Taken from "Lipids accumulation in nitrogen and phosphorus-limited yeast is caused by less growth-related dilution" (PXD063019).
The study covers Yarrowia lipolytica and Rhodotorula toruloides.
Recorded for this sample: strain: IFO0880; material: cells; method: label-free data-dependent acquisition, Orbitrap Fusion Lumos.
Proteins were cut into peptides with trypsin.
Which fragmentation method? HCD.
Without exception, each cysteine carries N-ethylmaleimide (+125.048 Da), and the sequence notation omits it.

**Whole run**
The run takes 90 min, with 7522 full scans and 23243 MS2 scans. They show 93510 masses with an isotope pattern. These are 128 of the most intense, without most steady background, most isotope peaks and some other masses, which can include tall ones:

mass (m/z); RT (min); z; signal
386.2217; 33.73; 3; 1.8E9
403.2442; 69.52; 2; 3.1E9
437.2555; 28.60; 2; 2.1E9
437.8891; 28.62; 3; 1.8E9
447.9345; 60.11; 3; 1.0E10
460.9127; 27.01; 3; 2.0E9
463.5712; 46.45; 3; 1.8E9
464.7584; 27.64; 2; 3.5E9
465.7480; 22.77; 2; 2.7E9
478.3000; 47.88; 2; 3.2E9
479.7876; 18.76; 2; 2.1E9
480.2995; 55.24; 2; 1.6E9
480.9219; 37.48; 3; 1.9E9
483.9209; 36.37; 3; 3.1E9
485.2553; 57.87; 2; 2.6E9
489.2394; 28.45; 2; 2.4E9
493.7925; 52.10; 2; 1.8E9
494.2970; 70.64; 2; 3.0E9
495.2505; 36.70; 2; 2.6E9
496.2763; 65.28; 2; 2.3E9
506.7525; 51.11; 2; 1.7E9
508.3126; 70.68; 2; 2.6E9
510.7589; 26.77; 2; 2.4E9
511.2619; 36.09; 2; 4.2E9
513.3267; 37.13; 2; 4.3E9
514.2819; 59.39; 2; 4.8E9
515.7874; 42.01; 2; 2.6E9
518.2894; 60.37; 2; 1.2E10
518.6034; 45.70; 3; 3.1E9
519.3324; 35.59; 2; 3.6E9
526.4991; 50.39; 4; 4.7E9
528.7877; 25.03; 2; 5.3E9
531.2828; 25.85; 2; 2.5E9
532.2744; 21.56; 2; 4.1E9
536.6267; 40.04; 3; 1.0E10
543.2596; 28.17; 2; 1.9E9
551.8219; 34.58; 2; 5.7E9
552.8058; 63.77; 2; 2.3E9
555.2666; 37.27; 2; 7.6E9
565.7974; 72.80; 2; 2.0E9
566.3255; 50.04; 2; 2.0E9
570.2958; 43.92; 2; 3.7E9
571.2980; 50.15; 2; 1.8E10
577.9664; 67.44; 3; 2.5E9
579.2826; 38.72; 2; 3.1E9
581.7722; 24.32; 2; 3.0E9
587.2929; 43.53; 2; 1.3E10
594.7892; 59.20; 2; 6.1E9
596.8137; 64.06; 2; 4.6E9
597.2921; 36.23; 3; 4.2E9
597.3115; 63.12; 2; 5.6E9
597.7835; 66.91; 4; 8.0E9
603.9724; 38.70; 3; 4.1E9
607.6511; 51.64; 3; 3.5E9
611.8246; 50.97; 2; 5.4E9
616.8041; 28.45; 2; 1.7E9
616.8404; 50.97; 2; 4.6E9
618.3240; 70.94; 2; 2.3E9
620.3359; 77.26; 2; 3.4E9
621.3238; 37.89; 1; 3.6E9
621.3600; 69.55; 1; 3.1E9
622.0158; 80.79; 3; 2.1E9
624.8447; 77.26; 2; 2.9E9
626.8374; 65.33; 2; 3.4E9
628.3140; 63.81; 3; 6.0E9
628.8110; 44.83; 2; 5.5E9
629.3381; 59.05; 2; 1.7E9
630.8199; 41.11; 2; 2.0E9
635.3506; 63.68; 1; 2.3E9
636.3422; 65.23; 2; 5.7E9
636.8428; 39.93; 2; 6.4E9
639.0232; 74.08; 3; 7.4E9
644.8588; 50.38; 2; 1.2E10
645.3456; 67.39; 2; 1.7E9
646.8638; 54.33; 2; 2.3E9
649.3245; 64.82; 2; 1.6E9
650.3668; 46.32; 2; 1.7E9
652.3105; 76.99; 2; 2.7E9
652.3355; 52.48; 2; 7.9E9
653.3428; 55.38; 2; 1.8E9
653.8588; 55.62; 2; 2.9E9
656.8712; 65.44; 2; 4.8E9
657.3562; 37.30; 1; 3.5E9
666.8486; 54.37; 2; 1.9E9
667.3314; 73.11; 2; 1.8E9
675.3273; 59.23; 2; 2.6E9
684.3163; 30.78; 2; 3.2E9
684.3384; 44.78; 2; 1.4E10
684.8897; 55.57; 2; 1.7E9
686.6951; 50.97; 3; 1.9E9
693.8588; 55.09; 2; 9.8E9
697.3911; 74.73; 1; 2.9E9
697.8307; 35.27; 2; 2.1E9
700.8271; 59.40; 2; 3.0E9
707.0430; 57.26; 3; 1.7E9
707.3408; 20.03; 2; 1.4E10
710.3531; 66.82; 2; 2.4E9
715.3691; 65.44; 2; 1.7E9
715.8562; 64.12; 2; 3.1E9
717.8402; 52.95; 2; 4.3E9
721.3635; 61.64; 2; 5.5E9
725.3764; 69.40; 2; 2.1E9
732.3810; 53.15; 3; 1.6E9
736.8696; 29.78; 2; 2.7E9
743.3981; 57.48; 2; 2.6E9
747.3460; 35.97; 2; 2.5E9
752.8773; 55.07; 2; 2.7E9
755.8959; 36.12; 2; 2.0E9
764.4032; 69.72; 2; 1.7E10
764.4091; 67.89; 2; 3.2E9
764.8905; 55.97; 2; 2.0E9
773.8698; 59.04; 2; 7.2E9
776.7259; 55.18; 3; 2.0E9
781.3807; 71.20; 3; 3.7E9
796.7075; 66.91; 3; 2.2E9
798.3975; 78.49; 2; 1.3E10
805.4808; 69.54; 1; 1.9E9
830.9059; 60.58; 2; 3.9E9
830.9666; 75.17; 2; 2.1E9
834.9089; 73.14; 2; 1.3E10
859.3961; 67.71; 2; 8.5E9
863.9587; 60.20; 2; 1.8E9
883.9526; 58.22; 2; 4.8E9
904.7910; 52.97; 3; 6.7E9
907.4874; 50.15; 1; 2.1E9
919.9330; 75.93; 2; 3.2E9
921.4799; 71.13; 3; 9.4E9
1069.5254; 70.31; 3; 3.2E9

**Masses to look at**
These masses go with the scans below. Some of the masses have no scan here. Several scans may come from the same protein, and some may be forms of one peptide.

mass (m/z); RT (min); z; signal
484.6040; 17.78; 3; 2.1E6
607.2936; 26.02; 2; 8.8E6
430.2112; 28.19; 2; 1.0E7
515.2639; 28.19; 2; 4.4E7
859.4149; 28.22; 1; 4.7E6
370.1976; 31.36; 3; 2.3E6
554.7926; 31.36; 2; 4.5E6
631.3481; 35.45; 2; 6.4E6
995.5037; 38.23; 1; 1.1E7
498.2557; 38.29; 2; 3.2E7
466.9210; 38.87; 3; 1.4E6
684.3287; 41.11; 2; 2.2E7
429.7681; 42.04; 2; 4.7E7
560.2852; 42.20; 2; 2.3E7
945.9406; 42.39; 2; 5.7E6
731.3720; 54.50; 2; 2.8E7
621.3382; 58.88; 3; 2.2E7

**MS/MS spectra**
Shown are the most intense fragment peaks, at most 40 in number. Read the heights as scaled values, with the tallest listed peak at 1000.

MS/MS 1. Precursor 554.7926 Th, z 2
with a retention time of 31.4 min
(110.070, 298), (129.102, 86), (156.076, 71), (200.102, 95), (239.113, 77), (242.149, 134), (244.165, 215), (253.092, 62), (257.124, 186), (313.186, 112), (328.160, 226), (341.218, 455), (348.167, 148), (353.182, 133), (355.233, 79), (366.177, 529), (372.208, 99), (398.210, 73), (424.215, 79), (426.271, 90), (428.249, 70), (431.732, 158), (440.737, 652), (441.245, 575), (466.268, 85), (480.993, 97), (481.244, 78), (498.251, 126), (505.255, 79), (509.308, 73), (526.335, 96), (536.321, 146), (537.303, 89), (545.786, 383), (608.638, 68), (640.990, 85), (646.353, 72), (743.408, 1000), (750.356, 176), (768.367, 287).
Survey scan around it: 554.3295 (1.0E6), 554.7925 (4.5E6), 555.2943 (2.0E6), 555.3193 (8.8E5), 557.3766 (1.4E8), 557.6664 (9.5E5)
Match: LDHPFASPPK
P(correct): 99%
Source protein: Ras GEF (FGENESH: predicted gene_13.98, A0A0K3CNZ0)
Ions assigned:
(110.070, 298) [immonium H], (129.102, 86) [y1-H2O], (156.076, 71) [none], (200.102, 95) [none], (239.113, 77) [none], (242.149, 134) [none], (244.165, 215) [y2], (253.092, 62) [internal-DH], (257.124, 186) [none], (313.186, 112) [none], (328.160, 226) [none], (341.218, 455) [y3], (348.167, 148) [b3-H2O], (353.182, 133) [internal-ASPP], (355.233, 79) [none], (366.177, 529) [b3], (372.208, 99) [y7 2+], (398.210, 73) [none], (424.215, 79) [none], (426.271, 90) [none], (428.249, 70) [y4], (431.732, 158) [y8-H2O 2+], (440.737, 652) [y8 2+], (441.245, 575) [none], (466.268, 85) [none], (480.993, 97) [none], (481.244, 78) [none], (498.251, 126) [y9 2+], (505.255, 79) [none], (509.308, 73) [none], (526.335, 96) [none], (536.321, 146) [none], (537.303, 89) [none], (545.786, 383) [p-H2O 2+], (608.638, 68) [none], (640.990, 85) [none], (646.353, 72) [y6], (743.408, 1000) [y7], (750.356, 176) [b7-H2O], (768.367, 287) [b7].

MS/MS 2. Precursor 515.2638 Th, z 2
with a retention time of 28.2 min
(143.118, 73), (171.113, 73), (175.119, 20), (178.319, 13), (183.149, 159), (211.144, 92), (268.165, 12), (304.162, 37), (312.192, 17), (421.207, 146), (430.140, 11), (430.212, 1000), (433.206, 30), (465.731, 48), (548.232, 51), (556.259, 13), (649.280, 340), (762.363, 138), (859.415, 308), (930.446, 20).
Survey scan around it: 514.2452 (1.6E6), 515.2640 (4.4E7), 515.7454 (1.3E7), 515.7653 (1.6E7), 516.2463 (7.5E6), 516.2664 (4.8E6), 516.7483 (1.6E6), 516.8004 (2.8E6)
Match: VAPLTDEER
P(correct): 99%
Source protein: Peptidase M20 dimerisation domain-containing protein (AAT19DRAFT_10210, A0A2T0A026)
Ions assigned:
(143.118, 73) [a2], (171.113, 73) [b2], (175.119, 20) [y1], (178.319, 13) [none], (183.149, 159) [internal-PL-CO], (211.144, 92) [internal-PL], (268.165, 12) [b3], (304.162, 37) [y2], (312.192, 17) [internal-PLT], (421.207, 146) [y7-H2O 2+], (430.140, 11) [none], (430.212, 1000) [y7 2+], (433.206, 30) [y3], (465.731, 48) [y8 2+], (548.232, 51) [y4], (556.259, 13) [internal-PLTDE], (649.280, 340) [y5], (762.363, 138) [y6], (859.415, 308) [y7], (930.446, 20) [y8].

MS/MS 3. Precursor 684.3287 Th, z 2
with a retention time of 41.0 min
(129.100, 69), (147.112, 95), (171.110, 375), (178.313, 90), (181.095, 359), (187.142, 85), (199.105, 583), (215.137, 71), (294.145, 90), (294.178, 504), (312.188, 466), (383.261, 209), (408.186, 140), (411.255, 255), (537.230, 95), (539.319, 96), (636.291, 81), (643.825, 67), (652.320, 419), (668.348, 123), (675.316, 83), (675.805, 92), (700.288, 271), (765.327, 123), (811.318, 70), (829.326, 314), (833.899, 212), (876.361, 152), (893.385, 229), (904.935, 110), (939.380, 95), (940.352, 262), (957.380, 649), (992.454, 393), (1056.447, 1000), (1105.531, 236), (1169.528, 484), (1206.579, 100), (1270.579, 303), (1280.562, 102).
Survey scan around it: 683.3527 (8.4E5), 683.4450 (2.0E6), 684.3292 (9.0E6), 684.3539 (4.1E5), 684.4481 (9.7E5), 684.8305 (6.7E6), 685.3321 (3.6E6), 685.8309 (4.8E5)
Match: PTIVQEYENM[+15.9949]K
P(correct): 99%
Source protein: RHTO0S26e02058g1_1 (RHTO0S_26e02058g, A0A061BHI0)
Ions assigned:
(129.100, 69) [y1-H2O], (147.112, 95) [y1], (171.110, 375) [a2], (178.313, 90) [none], (181.095, 359) [b2-H2O], (187.142, 85) [internal-TI-CO], (199.105, 583) [b2], (215.137, 71) [internal-TI], (294.145, 90) [y2], (294.178, 504) [b3-H2O], (312.188, 466) [b3], (383.261, 209) [a4], (408.186, 140) [y3], (411.255, 255) [b4], (537.230, 95) [y4], (539.319, 96) [b5], (636.291, 81) [y5-CH4SO], (643.825, 67) [none], (652.320, 419) [p-CH4SO 2+], (668.348, 123) [b6], (675.316, 83) [p-H2O 2+], (675.805, 92) [p-NH3 2+], (700.288, 271) [y5], (765.327, 123) [y6-CH4SO], (811.318, 70) [y6-H2O], (829.326, 314) [y6], (833.899, 212) [none], (876.361, 152) [none], (893.385, 229) [y7-CH4SO], (904.935, 110) [none], (939.380, 95) [y7-H2O], (940.352, 262) [y7-NH3], (957.380, 649) [y7], (992.454, 393) [y8-CH4SO], (1056.447, 1000) [y8], (1105.531, 236) [y9-CH4SO], (1169.528, 484) [y9], (1206.579, 100) [y10-CH4SO], (1270.579, 303) [y10], (1280.562, 102) [none].

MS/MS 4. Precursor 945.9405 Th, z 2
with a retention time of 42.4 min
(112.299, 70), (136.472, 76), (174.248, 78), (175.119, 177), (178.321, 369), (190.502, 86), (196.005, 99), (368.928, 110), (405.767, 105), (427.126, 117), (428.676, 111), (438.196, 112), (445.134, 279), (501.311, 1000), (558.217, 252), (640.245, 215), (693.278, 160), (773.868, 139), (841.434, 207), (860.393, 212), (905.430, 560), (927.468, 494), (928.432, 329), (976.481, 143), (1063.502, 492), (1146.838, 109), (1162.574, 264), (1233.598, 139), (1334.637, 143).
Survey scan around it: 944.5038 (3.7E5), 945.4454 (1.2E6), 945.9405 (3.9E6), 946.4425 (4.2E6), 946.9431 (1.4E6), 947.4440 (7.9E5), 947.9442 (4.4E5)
Match: ETGGPDTAVSAPQLESGM[+15.9949]K
P(correct): 90%
Source protein: Transcriptional adapter 2 (Rt10032_c04g2124, A0A511KCL1)
Ions assigned:
(112.299, 70) [none], (136.472, 76) [none], (174.248, 78) [none], (175.119, 177) [none], (178.321, 369) [none], (190.502, 86) [none], (196.005, 99) [none], (368.928, 110) [none], (405.767, 105) [none], (427.126, 117) [none], (428.676, 111) [none], (438.196, 112) [y4], (445.134, 279) [none], (501.311, 1000) [none], (558.217, 252) [none], (640.245, 215) [b7-H2O], (693.278, 160) [none], (773.868, 139) [y15 2+], (841.434, 207) [y8-CH4SO], (860.393, 212) [none], (905.430, 560) [y8], (927.468, 494) [none], (928.432, 329) [none], (976.481, 143) [y9], (1063.502, 492) [y10], (1146.838, 109) [none], (1162.574, 264) [y11], (1233.598, 139) [y12], (1334.637, 143) [y13].

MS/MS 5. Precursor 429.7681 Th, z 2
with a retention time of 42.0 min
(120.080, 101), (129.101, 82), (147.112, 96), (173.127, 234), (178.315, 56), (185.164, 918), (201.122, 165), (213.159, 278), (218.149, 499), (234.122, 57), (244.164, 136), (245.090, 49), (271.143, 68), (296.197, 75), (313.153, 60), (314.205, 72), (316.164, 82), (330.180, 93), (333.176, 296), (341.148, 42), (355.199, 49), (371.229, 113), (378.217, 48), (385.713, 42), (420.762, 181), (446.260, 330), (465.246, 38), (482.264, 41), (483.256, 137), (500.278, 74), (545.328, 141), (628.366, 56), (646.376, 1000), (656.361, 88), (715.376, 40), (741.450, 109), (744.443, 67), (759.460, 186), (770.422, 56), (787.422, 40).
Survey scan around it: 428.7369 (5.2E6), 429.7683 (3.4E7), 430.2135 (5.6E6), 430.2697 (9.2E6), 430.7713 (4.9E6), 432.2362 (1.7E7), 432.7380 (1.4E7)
Match: VITVDLAK
P(correct): 98%
Source protein: a variant or close relative of Transcription elongation factor SPT5 (FGENESH: predicted gene_1.697, A0A0K3CCG1)
Ions assigned:
(120.080, 101) [none], (129.101, 82) [y1-H2O], (147.112, 96) [y1], (173.127, 234) [none], (178.315, 56) [none], (185.164, 918) [a2], (201.122, 165) [y2-NH3], (213.159, 278) [b2], (218.149, 499) [y2], (234.122, 57) [none], (244.164, 136) [none], (245.090, 49) [none], (271.143, 68) [none], (296.197, 75) [b3-H2O], (313.153, 60) [none], (314.205, 72) [b3], (316.164, 82) [none], (330.180, 93) [none], (333.176, 296) [none], (341.148, 42) [none], (355.199, 49) [none], (371.229, 113) [y7-H2O 2+], (378.217, 48) [none], (385.713, 42) [none], (420.762, 181) [p-H2O 2+], (446.260, 330) [y4], (465.246, 38) [none], (482.264, 41) [none], (483.256, 137) [none], (500.278, 74) [none], (545.328, 141) [y5], (628.366, 56) [y6-H2O], (646.376, 1000) [y6], (656.361, 88) [none], (715.376, 40) [none], (741.450, 109) [y7-H2O], (744.443, 67) [none], (759.460, 186) [y7], (770.422, 56) [none], (787.422, 40) [none].

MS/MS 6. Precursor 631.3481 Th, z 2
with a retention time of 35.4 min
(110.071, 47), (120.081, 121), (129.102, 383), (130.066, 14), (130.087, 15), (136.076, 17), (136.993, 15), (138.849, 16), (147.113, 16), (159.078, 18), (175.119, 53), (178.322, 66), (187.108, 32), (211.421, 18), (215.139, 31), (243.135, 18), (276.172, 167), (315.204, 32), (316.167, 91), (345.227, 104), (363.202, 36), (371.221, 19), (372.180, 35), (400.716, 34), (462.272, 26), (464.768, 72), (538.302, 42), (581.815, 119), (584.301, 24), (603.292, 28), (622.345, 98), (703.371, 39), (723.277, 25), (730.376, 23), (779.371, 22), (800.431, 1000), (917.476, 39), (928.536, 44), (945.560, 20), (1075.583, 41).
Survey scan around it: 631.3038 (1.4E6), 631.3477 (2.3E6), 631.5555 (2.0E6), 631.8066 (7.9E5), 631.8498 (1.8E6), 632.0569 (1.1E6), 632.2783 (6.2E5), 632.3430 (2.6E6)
Match: VSFKPGSVDGIR
P(correct): 99%
Source protein: BY PROTMAP: gi|342319354|gb|EGU11303.1| Fatty acid synthase [Rhodotorula glutinis ATCC 204091] (FGENESH: predicted gene_1.266, A0A0K3C7H0)
Ions assigned:
(110.071, 47) [none], (120.081, 121) [immonium F], (129.102, 383) [none], (130.066, 14) [none], (130.087, 15) [none], (136.076, 17) [none], (136.993, 15) [none], (138.849, 16) [none], (147.113, 16) [none], (159.078, 18) [none], (175.119, 53) [y1], (178.322, 66) [none], (187.108, 32) [b2], (211.421, 18) [none], (215.139, 31) [none], (243.135, 18) [none], (276.172, 167) [internal-FK], (315.204, 32) [none], (316.167, 91) [b3-H2O], (345.227, 104) [y3], (363.202, 36) [internal-SFK], (371.221, 19) [none], (372.180, 35) [none], (400.716, 34) [y8 2+], (462.272, 26) [b4], (464.768, 72) [y9 2+], (538.302, 42) [y10 2+], (581.815, 119) [y11 2+], (584.301, 24) [none], (603.292, 28) [none], (622.345, 98) [p-H2O 2+], (703.371, 39) [b7], (723.277, 25) [none], (730.376, 23) [none], (779.371, 22) [none], (800.431, 1000) [y8], (917.476, 39) [b9], (928.536, 44) [y9], (945.560, 20) [none], (1075.583, 41) [y10].

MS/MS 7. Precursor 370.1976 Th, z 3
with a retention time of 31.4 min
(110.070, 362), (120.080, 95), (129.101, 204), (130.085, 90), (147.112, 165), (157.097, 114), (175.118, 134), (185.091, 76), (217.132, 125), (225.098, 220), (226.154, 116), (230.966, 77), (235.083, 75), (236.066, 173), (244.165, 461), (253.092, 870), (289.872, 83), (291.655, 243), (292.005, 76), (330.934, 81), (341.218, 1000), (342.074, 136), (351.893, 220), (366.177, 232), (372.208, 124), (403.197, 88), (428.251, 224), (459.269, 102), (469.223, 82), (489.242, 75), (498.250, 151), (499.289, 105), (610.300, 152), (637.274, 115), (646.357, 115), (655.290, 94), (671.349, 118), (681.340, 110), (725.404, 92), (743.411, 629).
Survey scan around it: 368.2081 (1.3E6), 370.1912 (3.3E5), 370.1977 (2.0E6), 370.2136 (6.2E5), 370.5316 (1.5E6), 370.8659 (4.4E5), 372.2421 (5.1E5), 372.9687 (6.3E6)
Same neutral mass as scan 1, in a different charge state and at about the same time. Shared peaks include that scan's b3, y2, y3, y4, y6, y7, y7 2+ and y9 2+.
Match: LDHPFASPPK
P(correct): 99%
Source protein: Ras GEF (FGENESH: predicted gene_13.98, A0A0K3CNZ0)
Ions assigned:
(110.070, 362) [immonium H], (120.080, 95) [immonium F], (129.101, 204) [y1-H2O], (130.085, 90) [y1-NH3], (147.112, 165) [y1], (157.097, 114) [internal-SP-CO], (175.118, 134) [none], (185.091, 76) [internal-SP], (217.132, 125) [none], (225.098, 220) [internal-DH-CO], (226.154, 116) [y2-H2O], (230.966, 77) [none], (235.083, 75) [none], (236.066, 173) [none], (244.165, 461) [y2], (253.092, 870) [internal-DH], (289.872, 83) [none], (291.655, 243) [none], (292.005, 76) [none], (330.934, 81) [none], (341.218, 1000) [y3], (342.074, 136) [none], (351.893, 220) [none], (366.177, 232) [b3], (372.208, 124) [y7 2+], (403.197, 88) [internal-PFAS], (428.251, 224) [y4], (459.269, 102) [none], (469.223, 82) [none], (489.242, 75) [y9-H2O 2+], (498.250, 151) [y9 2+], (499.289, 105) [y5], (610.300, 152) [b5], (637.274, 115) [none], (646.357, 115) [y6], (655.290, 94) [none], (671.349, 118) [none], (681.340, 110) [b6], (725.404, 92) [y7-H2O], (743.411, 629) [y7].

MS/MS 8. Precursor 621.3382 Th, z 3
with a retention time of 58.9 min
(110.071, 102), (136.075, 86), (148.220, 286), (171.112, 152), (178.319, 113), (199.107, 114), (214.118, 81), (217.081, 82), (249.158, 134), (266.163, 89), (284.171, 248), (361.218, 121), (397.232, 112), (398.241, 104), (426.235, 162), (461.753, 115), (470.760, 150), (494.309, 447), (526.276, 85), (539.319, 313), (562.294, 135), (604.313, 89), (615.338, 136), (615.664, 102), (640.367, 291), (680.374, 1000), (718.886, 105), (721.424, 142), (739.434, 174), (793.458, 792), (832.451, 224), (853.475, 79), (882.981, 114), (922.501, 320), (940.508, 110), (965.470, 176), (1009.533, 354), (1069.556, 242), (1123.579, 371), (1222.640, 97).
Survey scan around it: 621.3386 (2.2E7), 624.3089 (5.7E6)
Match: PTGGILTVNSELGEPIHK
P(correct): 99%
Source protein: BY PROTMAP: gi|342319354|gb|EGU11303.1| Fatty acid synthase [Rhodotorula glutinis ATCC 204091] (FGENESH: predicted gene_1.266, A0A0K3C7H0)
Ions assigned:
(110.071, 102) [immonium H], (136.075, 86) [none], (148.220, 286) [none], (171.112, 152) [a2], (178.319, 113) [none], (199.107, 114) [b2], (214.118, 81) [internal-VN], (217.081, 82) [internal-SE], (249.158, 134) [none], (266.163, 89) [y2-H2O], (284.171, 248) [y2], (361.218, 121) [none], (397.232, 112) [y7 2+], (398.241, 104) [a5], (426.235, 162) [b5], (461.753, 115) [y8 2+], (470.760, 150) [none], (494.309, 447) [y4], (526.276, 85) [none], (539.319, 313) [b6], (562.294, 135) [y10 2+], (604.313, 89) [none], (615.338, 136) [p-H2O 3+], (615.664, 102) [p-NH3 3+], (640.367, 291) [b7], (680.374, 1000) [y6], (718.886, 105) [y13 2+], (721.424, 142) [b8-H2O], (739.434, 174) [b8], (793.458, 792) [y7], (832.451, 224) [y16 2+], (853.475, 79) [b9], (882.981, 114) [y17 2+], (922.501, 320) [y8], (940.508, 110) [b10], (965.470, 176) [none], (1009.533, 354) [y9], (1069.556, 242) [b11], (1123.579, 371) [y10], (1222.640, 97) [y11].

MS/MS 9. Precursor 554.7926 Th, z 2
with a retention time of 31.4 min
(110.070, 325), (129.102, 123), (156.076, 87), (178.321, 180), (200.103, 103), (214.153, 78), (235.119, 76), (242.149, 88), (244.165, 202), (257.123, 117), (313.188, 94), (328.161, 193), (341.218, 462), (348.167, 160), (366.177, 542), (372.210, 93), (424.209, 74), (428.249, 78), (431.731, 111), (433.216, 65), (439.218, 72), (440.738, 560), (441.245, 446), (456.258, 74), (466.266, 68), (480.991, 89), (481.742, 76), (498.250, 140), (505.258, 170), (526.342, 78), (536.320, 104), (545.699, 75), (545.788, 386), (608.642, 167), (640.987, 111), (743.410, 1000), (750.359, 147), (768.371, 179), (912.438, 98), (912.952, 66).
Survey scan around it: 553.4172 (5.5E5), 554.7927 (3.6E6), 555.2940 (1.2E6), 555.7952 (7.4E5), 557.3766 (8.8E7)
The same precursor as scan 1 and at about the same time. Shared peaks include scan 1's b7, y2, y3, y4, y7, y7 2+, y8 2+ and y9 2+.
Match: LDHPFASPPK
P(correct): 99%
Source protein: Ras GEF (FGENESH: predicted gene_13.98, A0A0K3CNZ0)
Ions assigned:
(110.070, 325) [immonium H], (129.102, 123) [y1-H2O], (156.076, 87) [none], (178.321, 180) [none], (200.103, 103) [none], (214.153, 78) [none], (235.119, 76) [internal-HP], (242.149, 88) [none], (244.165, 202) [y2], (257.123, 117) [none], (313.188, 94) [none], (328.161, 193) [none], (341.218, 462) [y3], (348.167, 160) [b3-H2O], (366.177, 542) [b3], (372.210, 93) [y7 2+], (424.209, 74) [b8-H2O 2+], (428.249, 78) [y4], (431.731, 111) [y8-H2O 2+], (433.216, 65) [b8 2+], (439.218, 72) [none], (440.738, 560) [y8 2+], (441.245, 446) [none], (456.258, 74) [none], (466.266, 68) [none], (480.991, 89) [none], (481.742, 76) [b9 2+], (498.250, 140) [y9 2+], (505.258, 170) [none], (526.342, 78) [none], (536.320, 104) [none], (545.699, 75) [none], (545.788, 386) [p-H2O 2+], (608.642, 167) [none], (640.987, 111) [none], (743.410, 1000) [y7], (750.359, 147) [b7-H2O], (768.371, 179) [b7], (912.438, 98) [none], (912.952, 66) [none].

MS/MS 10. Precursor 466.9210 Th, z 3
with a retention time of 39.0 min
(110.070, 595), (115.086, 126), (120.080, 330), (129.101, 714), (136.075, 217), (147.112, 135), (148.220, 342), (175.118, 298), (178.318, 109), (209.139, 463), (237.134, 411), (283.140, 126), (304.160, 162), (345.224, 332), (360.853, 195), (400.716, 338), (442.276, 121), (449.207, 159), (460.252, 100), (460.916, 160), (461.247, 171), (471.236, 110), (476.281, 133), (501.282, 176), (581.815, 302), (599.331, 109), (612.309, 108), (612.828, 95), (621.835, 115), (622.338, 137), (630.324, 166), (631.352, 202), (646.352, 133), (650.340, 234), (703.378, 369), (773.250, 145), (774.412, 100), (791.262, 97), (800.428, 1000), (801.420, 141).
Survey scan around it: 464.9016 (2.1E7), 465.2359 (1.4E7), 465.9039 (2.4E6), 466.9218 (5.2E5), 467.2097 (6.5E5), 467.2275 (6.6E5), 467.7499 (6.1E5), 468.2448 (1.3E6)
Relative to scan 6, the neutral mass is about 137.06 Da heavier. The peaks in common include that scan's y1, y3, y8, y8 2+ and y11 2+. Moved by the same mass: scan 6's b4 to 599.331 (b5 here).
Match: HVSFKPGSVDGIR
P(correct): 99%
Source protein: BY PROTMAP: gi|342319354|gb|EGU11303.1| Fatty acid synthase [Rhodotorula glutinis ATCC 204091] (FGENESH: predicted gene_1.266, A0A0K3C7H0)
Ions assigned:
(110.070, 595) [immonium H], (115.086, 126) [none], (120.080, 330) [immonium F], (129.101, 714) [none], (136.075, 217) [none], (147.112, 135) [none], (148.220, 342) [none], (175.118, 298) [y1], (178.318, 109) [none], (209.139, 463) [a2], (237.134, 411) [b2], (283.140, 126) [none], (304.160, 162) [none], (345.224, 332) [y3], (360.853, 195) [none], (400.716, 338) [y8 2+], (442.276, 121) [none], (449.207, 159) [none], (460.252, 100) [y4], (460.916, 160) [p-H2O 3+], (461.247, 171) [p-NH3 3+], (471.236, 110) [b4], (476.281, 133) [none], (501.282, 176) [none], (581.815, 302) [y11 2+], (599.331, 109) [b5], (612.309, 108) [none], (612.828, 95) [b12 2+], (621.835, 115) [none], (622.338, 137) [y12-H2O 2+], (630.324, 166) [none], (631.352, 202) [y12 2+], (646.352, 133) [y6], (650.340, 234) [none], (703.378, 369) [y7], (773.250, 145) [none], (774.412, 100) [none], (791.262, 97) [none], (800.428, 1000) [y8], (801.420, 141) [none].

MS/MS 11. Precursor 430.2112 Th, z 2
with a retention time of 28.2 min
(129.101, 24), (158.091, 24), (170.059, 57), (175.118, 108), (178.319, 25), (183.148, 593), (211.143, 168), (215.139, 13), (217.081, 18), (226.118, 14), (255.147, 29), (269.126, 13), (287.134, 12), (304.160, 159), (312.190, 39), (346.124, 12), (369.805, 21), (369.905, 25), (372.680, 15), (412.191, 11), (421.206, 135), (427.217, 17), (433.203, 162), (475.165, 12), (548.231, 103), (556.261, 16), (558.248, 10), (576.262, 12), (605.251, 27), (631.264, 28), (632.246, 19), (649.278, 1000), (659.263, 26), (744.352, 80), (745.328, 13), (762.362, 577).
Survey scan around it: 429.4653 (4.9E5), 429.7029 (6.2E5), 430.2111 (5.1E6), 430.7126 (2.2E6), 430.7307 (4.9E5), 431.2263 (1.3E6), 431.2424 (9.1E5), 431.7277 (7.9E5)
Against scan 2, this peptide measures about 170.11 Da lighter. The two peak together, so the shorter may have broken off the longer in the ion source. Recurring here: that scan's y1, y2, y3, y4, y5 and y6.
Match: PLTDEER
P(correct): 99%
Source protein: Peptidase M20 dimerisation domain-containing protein (AAT19DRAFT_10210, A0A2T0A026)
Ions assigned:
(129.101, 24) [none], (158.091, 24) [y1-NH3], (170.059, 57) [none], (175.118, 108) [y1], (178.319, 25) [none], (183.148, 593) [a2], (211.143, 168) [b2], (215.139, 13) [internal-LT], (217.081, 18) [internal-TD], (226.118, 14) [none], (255.147, 29) [none], (269.126, 13) [none], (287.134, 12) [y2-NH3], (304.160, 159) [y2], (312.190, 39) [b3], (346.124, 12) [internal-TDE], (369.805, 21) [none], (369.905, 25) [none], (372.680, 15) [y6-H2O 2+], (412.191, 11) [none], (421.206, 135) [p-H2O 2+], (427.217, 17) [b4], (433.203, 162) [y3], (475.165, 12) [internal-TDEE], (548.231, 103) [y4], (556.261, 16) [b5], (558.248, 10) [none], (576.262, 12) [none], (605.251, 27) [none], (631.264, 28) [y5-H2O], (632.246, 19) [y5-NH3], (649.278, 1000) [y5], (659.263, 26) [none], (744.352, 80) [y6-H2O], (745.328, 13) [y6-NH3], (762.362, 577) [y6].

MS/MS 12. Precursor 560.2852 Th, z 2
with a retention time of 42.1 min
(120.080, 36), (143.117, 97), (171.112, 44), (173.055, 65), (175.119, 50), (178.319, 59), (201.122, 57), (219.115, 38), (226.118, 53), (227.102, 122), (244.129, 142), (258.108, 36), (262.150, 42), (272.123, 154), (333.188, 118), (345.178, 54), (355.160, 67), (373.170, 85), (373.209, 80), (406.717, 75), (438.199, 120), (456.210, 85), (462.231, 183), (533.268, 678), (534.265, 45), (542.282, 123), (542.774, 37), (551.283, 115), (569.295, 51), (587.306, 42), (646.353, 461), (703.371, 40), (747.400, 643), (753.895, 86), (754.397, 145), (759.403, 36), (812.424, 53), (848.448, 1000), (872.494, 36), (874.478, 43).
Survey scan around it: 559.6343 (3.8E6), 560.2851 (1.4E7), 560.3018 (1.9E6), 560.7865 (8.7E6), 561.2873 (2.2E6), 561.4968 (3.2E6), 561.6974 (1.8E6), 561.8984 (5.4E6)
Match: N[+0.9840]GVTTLAEASR
P(correct): 99%
Source protein: Transcriptional adapter 2 (Rt10032_c04g2124, A0A511KCL1)
Ions assigned:
(120.080, 36) [none], (143.117, 97) [none], (171.112, 44) [none], (173.055, 65) [b2], (175.119, 50) [y1], (178.319, 59) [none], (201.122, 57) [internal-VT], (219.115, 38) [none], (226.118, 53) [none], (227.102, 122) [none], (244.129, 142) [a3], (258.108, 36) [none], (262.150, 42) [y2], (272.123, 154) [b3], (333.188, 118) [y3], (345.178, 54) [a4], (355.160, 67) [b4-H2O], (373.170, 85) [b4], (373.209, 80) [none], (406.717, 75) [none], (438.199, 120) [none], (456.210, 85) [b5-H2O], (462.231, 183) [y4], (533.268, 678) [y5], (534.265, 45) [none], (542.282, 123) [none], (542.774, 37) [none], (551.283, 115) [p-H2O 2+], (569.295, 51) [b6-H2O], (587.306, 42) [b6], (646.353, 461) [y6], (703.371, 40) [none], (747.400, 643) [y7], (753.895, 86) [none], (754.397, 145) [none], (759.403, 36) [none], (812.424, 53) [none], (848.448, 1000) [y8], (872.494, 36) [none], (874.478, 43) [none].

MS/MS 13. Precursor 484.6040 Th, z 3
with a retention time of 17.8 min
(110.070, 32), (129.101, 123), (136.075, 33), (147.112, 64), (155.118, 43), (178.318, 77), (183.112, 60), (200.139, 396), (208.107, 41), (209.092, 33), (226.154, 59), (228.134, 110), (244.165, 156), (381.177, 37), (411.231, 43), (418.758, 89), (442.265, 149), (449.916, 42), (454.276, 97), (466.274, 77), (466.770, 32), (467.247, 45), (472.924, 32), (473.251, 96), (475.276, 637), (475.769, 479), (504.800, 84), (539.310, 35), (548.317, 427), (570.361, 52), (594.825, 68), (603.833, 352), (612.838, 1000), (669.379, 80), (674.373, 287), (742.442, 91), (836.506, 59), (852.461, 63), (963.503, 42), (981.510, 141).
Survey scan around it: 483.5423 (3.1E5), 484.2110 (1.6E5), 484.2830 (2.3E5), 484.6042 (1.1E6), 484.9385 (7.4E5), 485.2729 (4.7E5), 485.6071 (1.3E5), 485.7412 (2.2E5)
Match: NLESTAPRPNKPK
P(correct): 99%
Source protein: Transcription elongation factor SPT5 (FGENESH: predicted gene_1.697, A0A0K3CCG1)
Ions assigned:
(110.070, 32) [none], (129.101, 123) [y1-H2O], (136.075, 33) [none], (147.112, 64) [y1], (155.118, 43) [none], (178.318, 77) [none], (183.112, 60) [none], (200.139, 396) [a2], (208.107, 41) [none], (209.092, 33) [none], (226.154, 59) [y2-H2O], (228.134, 110) [b2], (244.165, 156) [y2], (381.177, 37) [none], (411.231, 43) [none], (418.758, 89) [y7 2+], (442.265, 149) [none], (449.916, 42) [none], (454.276, 97) [y8 2+], (466.274, 77) [none], (466.770, 32) [none], (467.247, 45) [none], (472.924, 32) [none], (473.251, 96) [none], (475.276, 637) [none], (475.769, 479) [none], (504.800, 84) [y9 2+], (539.310, 35) [y10-H2O 2+], (548.317, 427) [y10 2+], (570.361, 52) [none], (594.825, 68) [none], (603.833, 352) [y11-H2O 2+], (612.838, 1000) [y11 2+], (669.379, 80) [y12 2+], (674.373, 287) [none], (742.442, 91) [none], (836.506, 59) [y7], (852.461, 63) [none], (963.503, 42) [none], (981.510, 141) [none].

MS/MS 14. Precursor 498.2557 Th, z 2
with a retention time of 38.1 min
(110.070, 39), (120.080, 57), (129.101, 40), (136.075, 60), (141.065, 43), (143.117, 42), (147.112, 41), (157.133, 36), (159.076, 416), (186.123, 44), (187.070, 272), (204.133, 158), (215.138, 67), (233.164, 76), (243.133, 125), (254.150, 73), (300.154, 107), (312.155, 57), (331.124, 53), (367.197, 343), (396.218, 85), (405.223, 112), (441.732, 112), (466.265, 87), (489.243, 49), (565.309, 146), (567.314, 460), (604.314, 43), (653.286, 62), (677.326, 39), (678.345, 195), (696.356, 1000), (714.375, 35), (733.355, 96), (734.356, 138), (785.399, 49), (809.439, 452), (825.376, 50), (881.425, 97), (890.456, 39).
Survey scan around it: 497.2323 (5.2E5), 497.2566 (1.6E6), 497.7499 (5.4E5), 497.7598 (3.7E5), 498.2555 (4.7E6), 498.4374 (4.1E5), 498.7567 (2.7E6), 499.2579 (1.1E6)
Match: DAIETVYGK
P(correct): 99%
Source protein: Peptidase M20 dimerisation domain-containing protein (AAT19DRAFT_10210, A0A2T0A026)
Ions assigned:
(110.070, 39) [none], (120.080, 57) [none], (129.101, 40) [y1-H2O], (136.075, 60) [immonium Y], (141.065, 43) [none], (143.117, 42) [none], (147.112, 41) [y1], (157.133, 36) [none], (159.076, 416) [a2], (186.123, 44) [y2-H2O], (187.070, 272) [b2], (204.133, 158) [y2], (215.138, 67) [internal-IE-CO], (233.164, 76) [none], (243.133, 125) [internal-IE], (254.150, 73) [none], (300.154, 107) [b3], (312.155, 57) [none], (331.124, 53) [none], (367.197, 343) [y3], (396.218, 85) [y7-H2O 2+], (405.223, 112) [y7 2+], (441.732, 112) [none], (466.265, 87) [y4], (489.243, 49) [none], (565.309, 146) [none], (567.314, 460) [y5], (604.314, 43) [none], (653.286, 62) [none], (677.326, 39) [none], (678.345, 195) [y6-H2O], (696.356, 1000) [y6], (714.375, 35) [none], (733.355, 96) [none], (734.356, 138) [none], (785.399, 49) [none], (809.439, 452) [y7], (825.376, 50) [none], (881.425, 97) [none], (890.456, 39) [none].

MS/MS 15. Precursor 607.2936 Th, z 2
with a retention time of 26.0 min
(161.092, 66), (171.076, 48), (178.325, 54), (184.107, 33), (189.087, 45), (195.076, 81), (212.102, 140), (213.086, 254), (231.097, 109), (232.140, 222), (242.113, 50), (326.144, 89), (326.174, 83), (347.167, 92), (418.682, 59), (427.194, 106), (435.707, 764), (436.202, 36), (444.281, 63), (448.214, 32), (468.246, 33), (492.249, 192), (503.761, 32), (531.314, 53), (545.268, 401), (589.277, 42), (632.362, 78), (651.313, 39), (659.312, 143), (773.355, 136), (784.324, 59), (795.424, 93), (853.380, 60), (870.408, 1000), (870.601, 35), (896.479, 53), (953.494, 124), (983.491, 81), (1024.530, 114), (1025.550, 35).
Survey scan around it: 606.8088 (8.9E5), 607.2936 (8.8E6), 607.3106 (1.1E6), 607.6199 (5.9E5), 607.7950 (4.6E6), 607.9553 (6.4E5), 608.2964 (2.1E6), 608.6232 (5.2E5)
Match: ETLPNNPTN[+0.9840]GR
P(correct): 99%
Source protein: Transcription elongation factor SPT5 (FGENESH: predicted gene_1.697, A0A0K3CCG1)
Ions assigned:
(161.092, 66) [none], (171.076, 48) [none], (178.325, 54) [none], (184.107, 33) [internal-PN-CO], (189.087, 45) [none], (195.076, 81) [none], (212.102, 140) [internal-PN], (213.086, 254) [b2-H2O], (231.097, 109) [b2], (232.140, 222) [y2], (242.113, 50) [none], (326.144, 89) [internal-PNN], (326.174, 83) [b3-H2O], (347.167, 92) [y3], (418.682, 59) [none], (427.194, 106) [y8-NH3 2+], (435.707, 764) [y8 2+], (436.202, 36) [none], (444.281, 63) [none], (448.214, 32) [y4], (468.246, 33) [none], (492.249, 192) [y9 2+], (503.761, 32) [none], (531.314, 53) [none], (545.268, 401) [y5], (589.277, 42) [none], (632.362, 78) [none], (651.313, 39) [b6-H2O], (659.312, 143) [y6], (773.355, 136) [y7], (784.324, 59) [none], (795.424, 93) [none], (853.380, 60) [y8-NH3], (870.408, 1000) [y8], (870.601, 35) [none], (896.479, 53) [none], (953.494, 124) [none], (983.491, 81) [y9], (1024.530, 114) [none], (1025.550, 35) [none].

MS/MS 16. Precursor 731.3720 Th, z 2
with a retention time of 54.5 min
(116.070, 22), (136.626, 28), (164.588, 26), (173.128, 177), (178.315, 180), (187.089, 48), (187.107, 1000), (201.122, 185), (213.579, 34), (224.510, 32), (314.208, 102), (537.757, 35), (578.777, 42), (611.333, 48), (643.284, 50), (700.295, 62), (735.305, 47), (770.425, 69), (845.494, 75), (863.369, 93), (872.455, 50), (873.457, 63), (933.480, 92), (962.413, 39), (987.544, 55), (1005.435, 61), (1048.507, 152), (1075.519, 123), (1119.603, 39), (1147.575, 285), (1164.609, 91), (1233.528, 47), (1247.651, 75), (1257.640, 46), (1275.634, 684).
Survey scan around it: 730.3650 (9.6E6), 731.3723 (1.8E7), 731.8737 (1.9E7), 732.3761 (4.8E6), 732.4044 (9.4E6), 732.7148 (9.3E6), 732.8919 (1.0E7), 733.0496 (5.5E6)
Match: TVLVYGHYDVQPA
P(correct): 99%
Source protein: Peptidase M20 dimerisation domain-containing protein (AAT19DRAFT_10210, A0A2T0A026)
Ions assigned:
(116.070, 22) [none], (136.626, 28) [none], (164.588, 26) [none], (173.128, 177) [a2], (178.315, 180) [none], (187.089, 48) [none], (187.107, 1000) [y2], (201.122, 185) [b2], (213.579, 34) [none], (224.510, 32) [none], (314.208, 102) [b3], (537.757, 35) [none], (578.777, 42) [none], (611.333, 48) [none], (643.284, 50) [none], (700.295, 62) [none], (735.305, 47) [none], (770.425, 69) [b7], (845.494, 75) [none], (863.369, 93) [none], (872.455, 50) [none], (873.457, 63) [none], (933.480, 92) [b8], (962.413, 39) [none], (987.544, 55) [none], (1005.435, 61) [none], (1048.507, 152) [b9], (1075.519, 123) [none], (1119.603, 39) [none], (1147.575, 285) [b10], (1164.609, 91) [none], (1233.528, 47) [none], (1247.651, 75) [none], (1257.640, 46) [none], (1275.634, 684) [b11].

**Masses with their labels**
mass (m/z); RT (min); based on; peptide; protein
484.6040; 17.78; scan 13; NLESTAPRPNKPK; Transcription elongation factor SPT5 (A0A0K3CCG1)
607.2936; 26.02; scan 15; ETLPNNPTN[+0.9840]GR; Transcription elongation factor SPT5 (A0A0K3CCG1)
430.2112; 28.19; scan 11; PLTDEER; Peptidase M20 dimerisation domain-containing protein (A0A2T0A026)
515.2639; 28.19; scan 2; VAPLTDEER; Peptidase M20 dimerisation domain-containing protein (A0A2T0A026)
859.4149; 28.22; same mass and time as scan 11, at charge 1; PLTDEER; Peptidase M20 dimerisation domain-containing protein (A0A2T0A026)
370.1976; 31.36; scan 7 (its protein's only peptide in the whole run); LDHPFASPPK; Ras GEF (A0A0K3CNZ0) (rests on one peptide)
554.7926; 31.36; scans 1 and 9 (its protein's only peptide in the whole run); LDHPFASPPK; Ras GEF (A0A0K3CNZ0) (rests on one peptide)
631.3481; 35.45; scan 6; VSFKPGSVDGIR; BY PROTMAP: gi|342319354|gb|EGU11303.1| Fatty acid synthase [Rhodotorula glutinis ATCC 204091] (A0A0K3C7H0)
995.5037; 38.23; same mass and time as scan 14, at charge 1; DAIETVYGK; Peptidase M20 dimerisation domain-containing protein (A0A2T0A026)
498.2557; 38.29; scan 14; DAIETVYGK; Peptidase M20 dimerisation domain-containing protein (A0A2T0A026)
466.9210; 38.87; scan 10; HVSFKPGSVDGIR; BY PROTMAP: gi|342319354|gb|EGU11303.1| Fatty acid synthase [Rhodotorula glutinis ATCC 204091] (A0A0K3C7H0)
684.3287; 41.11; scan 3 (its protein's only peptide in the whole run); PTIVQEYENM[+15.9949]K; RHTO0S26e02058g1_1 (A0A061BHI0) (rests on one peptide)
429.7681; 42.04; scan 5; VITVDLAK; a variant or close relative of Transcription elongation factor SPT5 (A0A0K3CCG1)
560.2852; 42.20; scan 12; N[+0.9840]GVTTLAEASR; Transcriptional adapter 2 (A0A511KCL1)
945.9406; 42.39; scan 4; ETGGPDTAVSAPQLESGM[+15.9949]K; Transcriptional adapter 2 (A0A511KCL1)
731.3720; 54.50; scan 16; TVLVYGHYDVQPA; Peptidase M20 dimerisation domain-containing protein (A0A2T0A026)
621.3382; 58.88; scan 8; PTGGILTVNSELGEPIHK; BY PROTMAP: gi|342319354|gb|EGU11303.1| Fatty acid synthase [Rhodotorula glutinis ATCC 204091] (A0A0K3C7H0)

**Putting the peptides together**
- Scans 2, 11, 14 and 16: 4 peptides of Peptidase M20 dimerisation domain-containing protein (AAT19DRAFT_10210, A0A2T0A026). These scans cover residues 91-103, 266-274 and 399-407 of its 477 residues.
- Scans 4 and 12: 2 peptides of Transcriptional adapter 2 (Rt10032_c04g2124, A0A511KCL1). These scans cover residues 12-30 and 368-378 of its 570 residues.
- Scans 5, 13 and 15: 3 peptides of Transcription elongation factor SPT5 (FGENESH: predicted gene_1.697, A0A0K3CCG1) or of its close relatives.
- Scans 6, 8 and 10: 3 peptides of BY PROTMAP: gi|342319354|gb|EGU11303.1| Fatty acid synthase [Rhodotorula glutinis ATCC 204091] (FGENESH: predicted gene_1.266, A0A0K3C7H0). These scans cover residues 786-798 and 924-941 of its 1302 residues.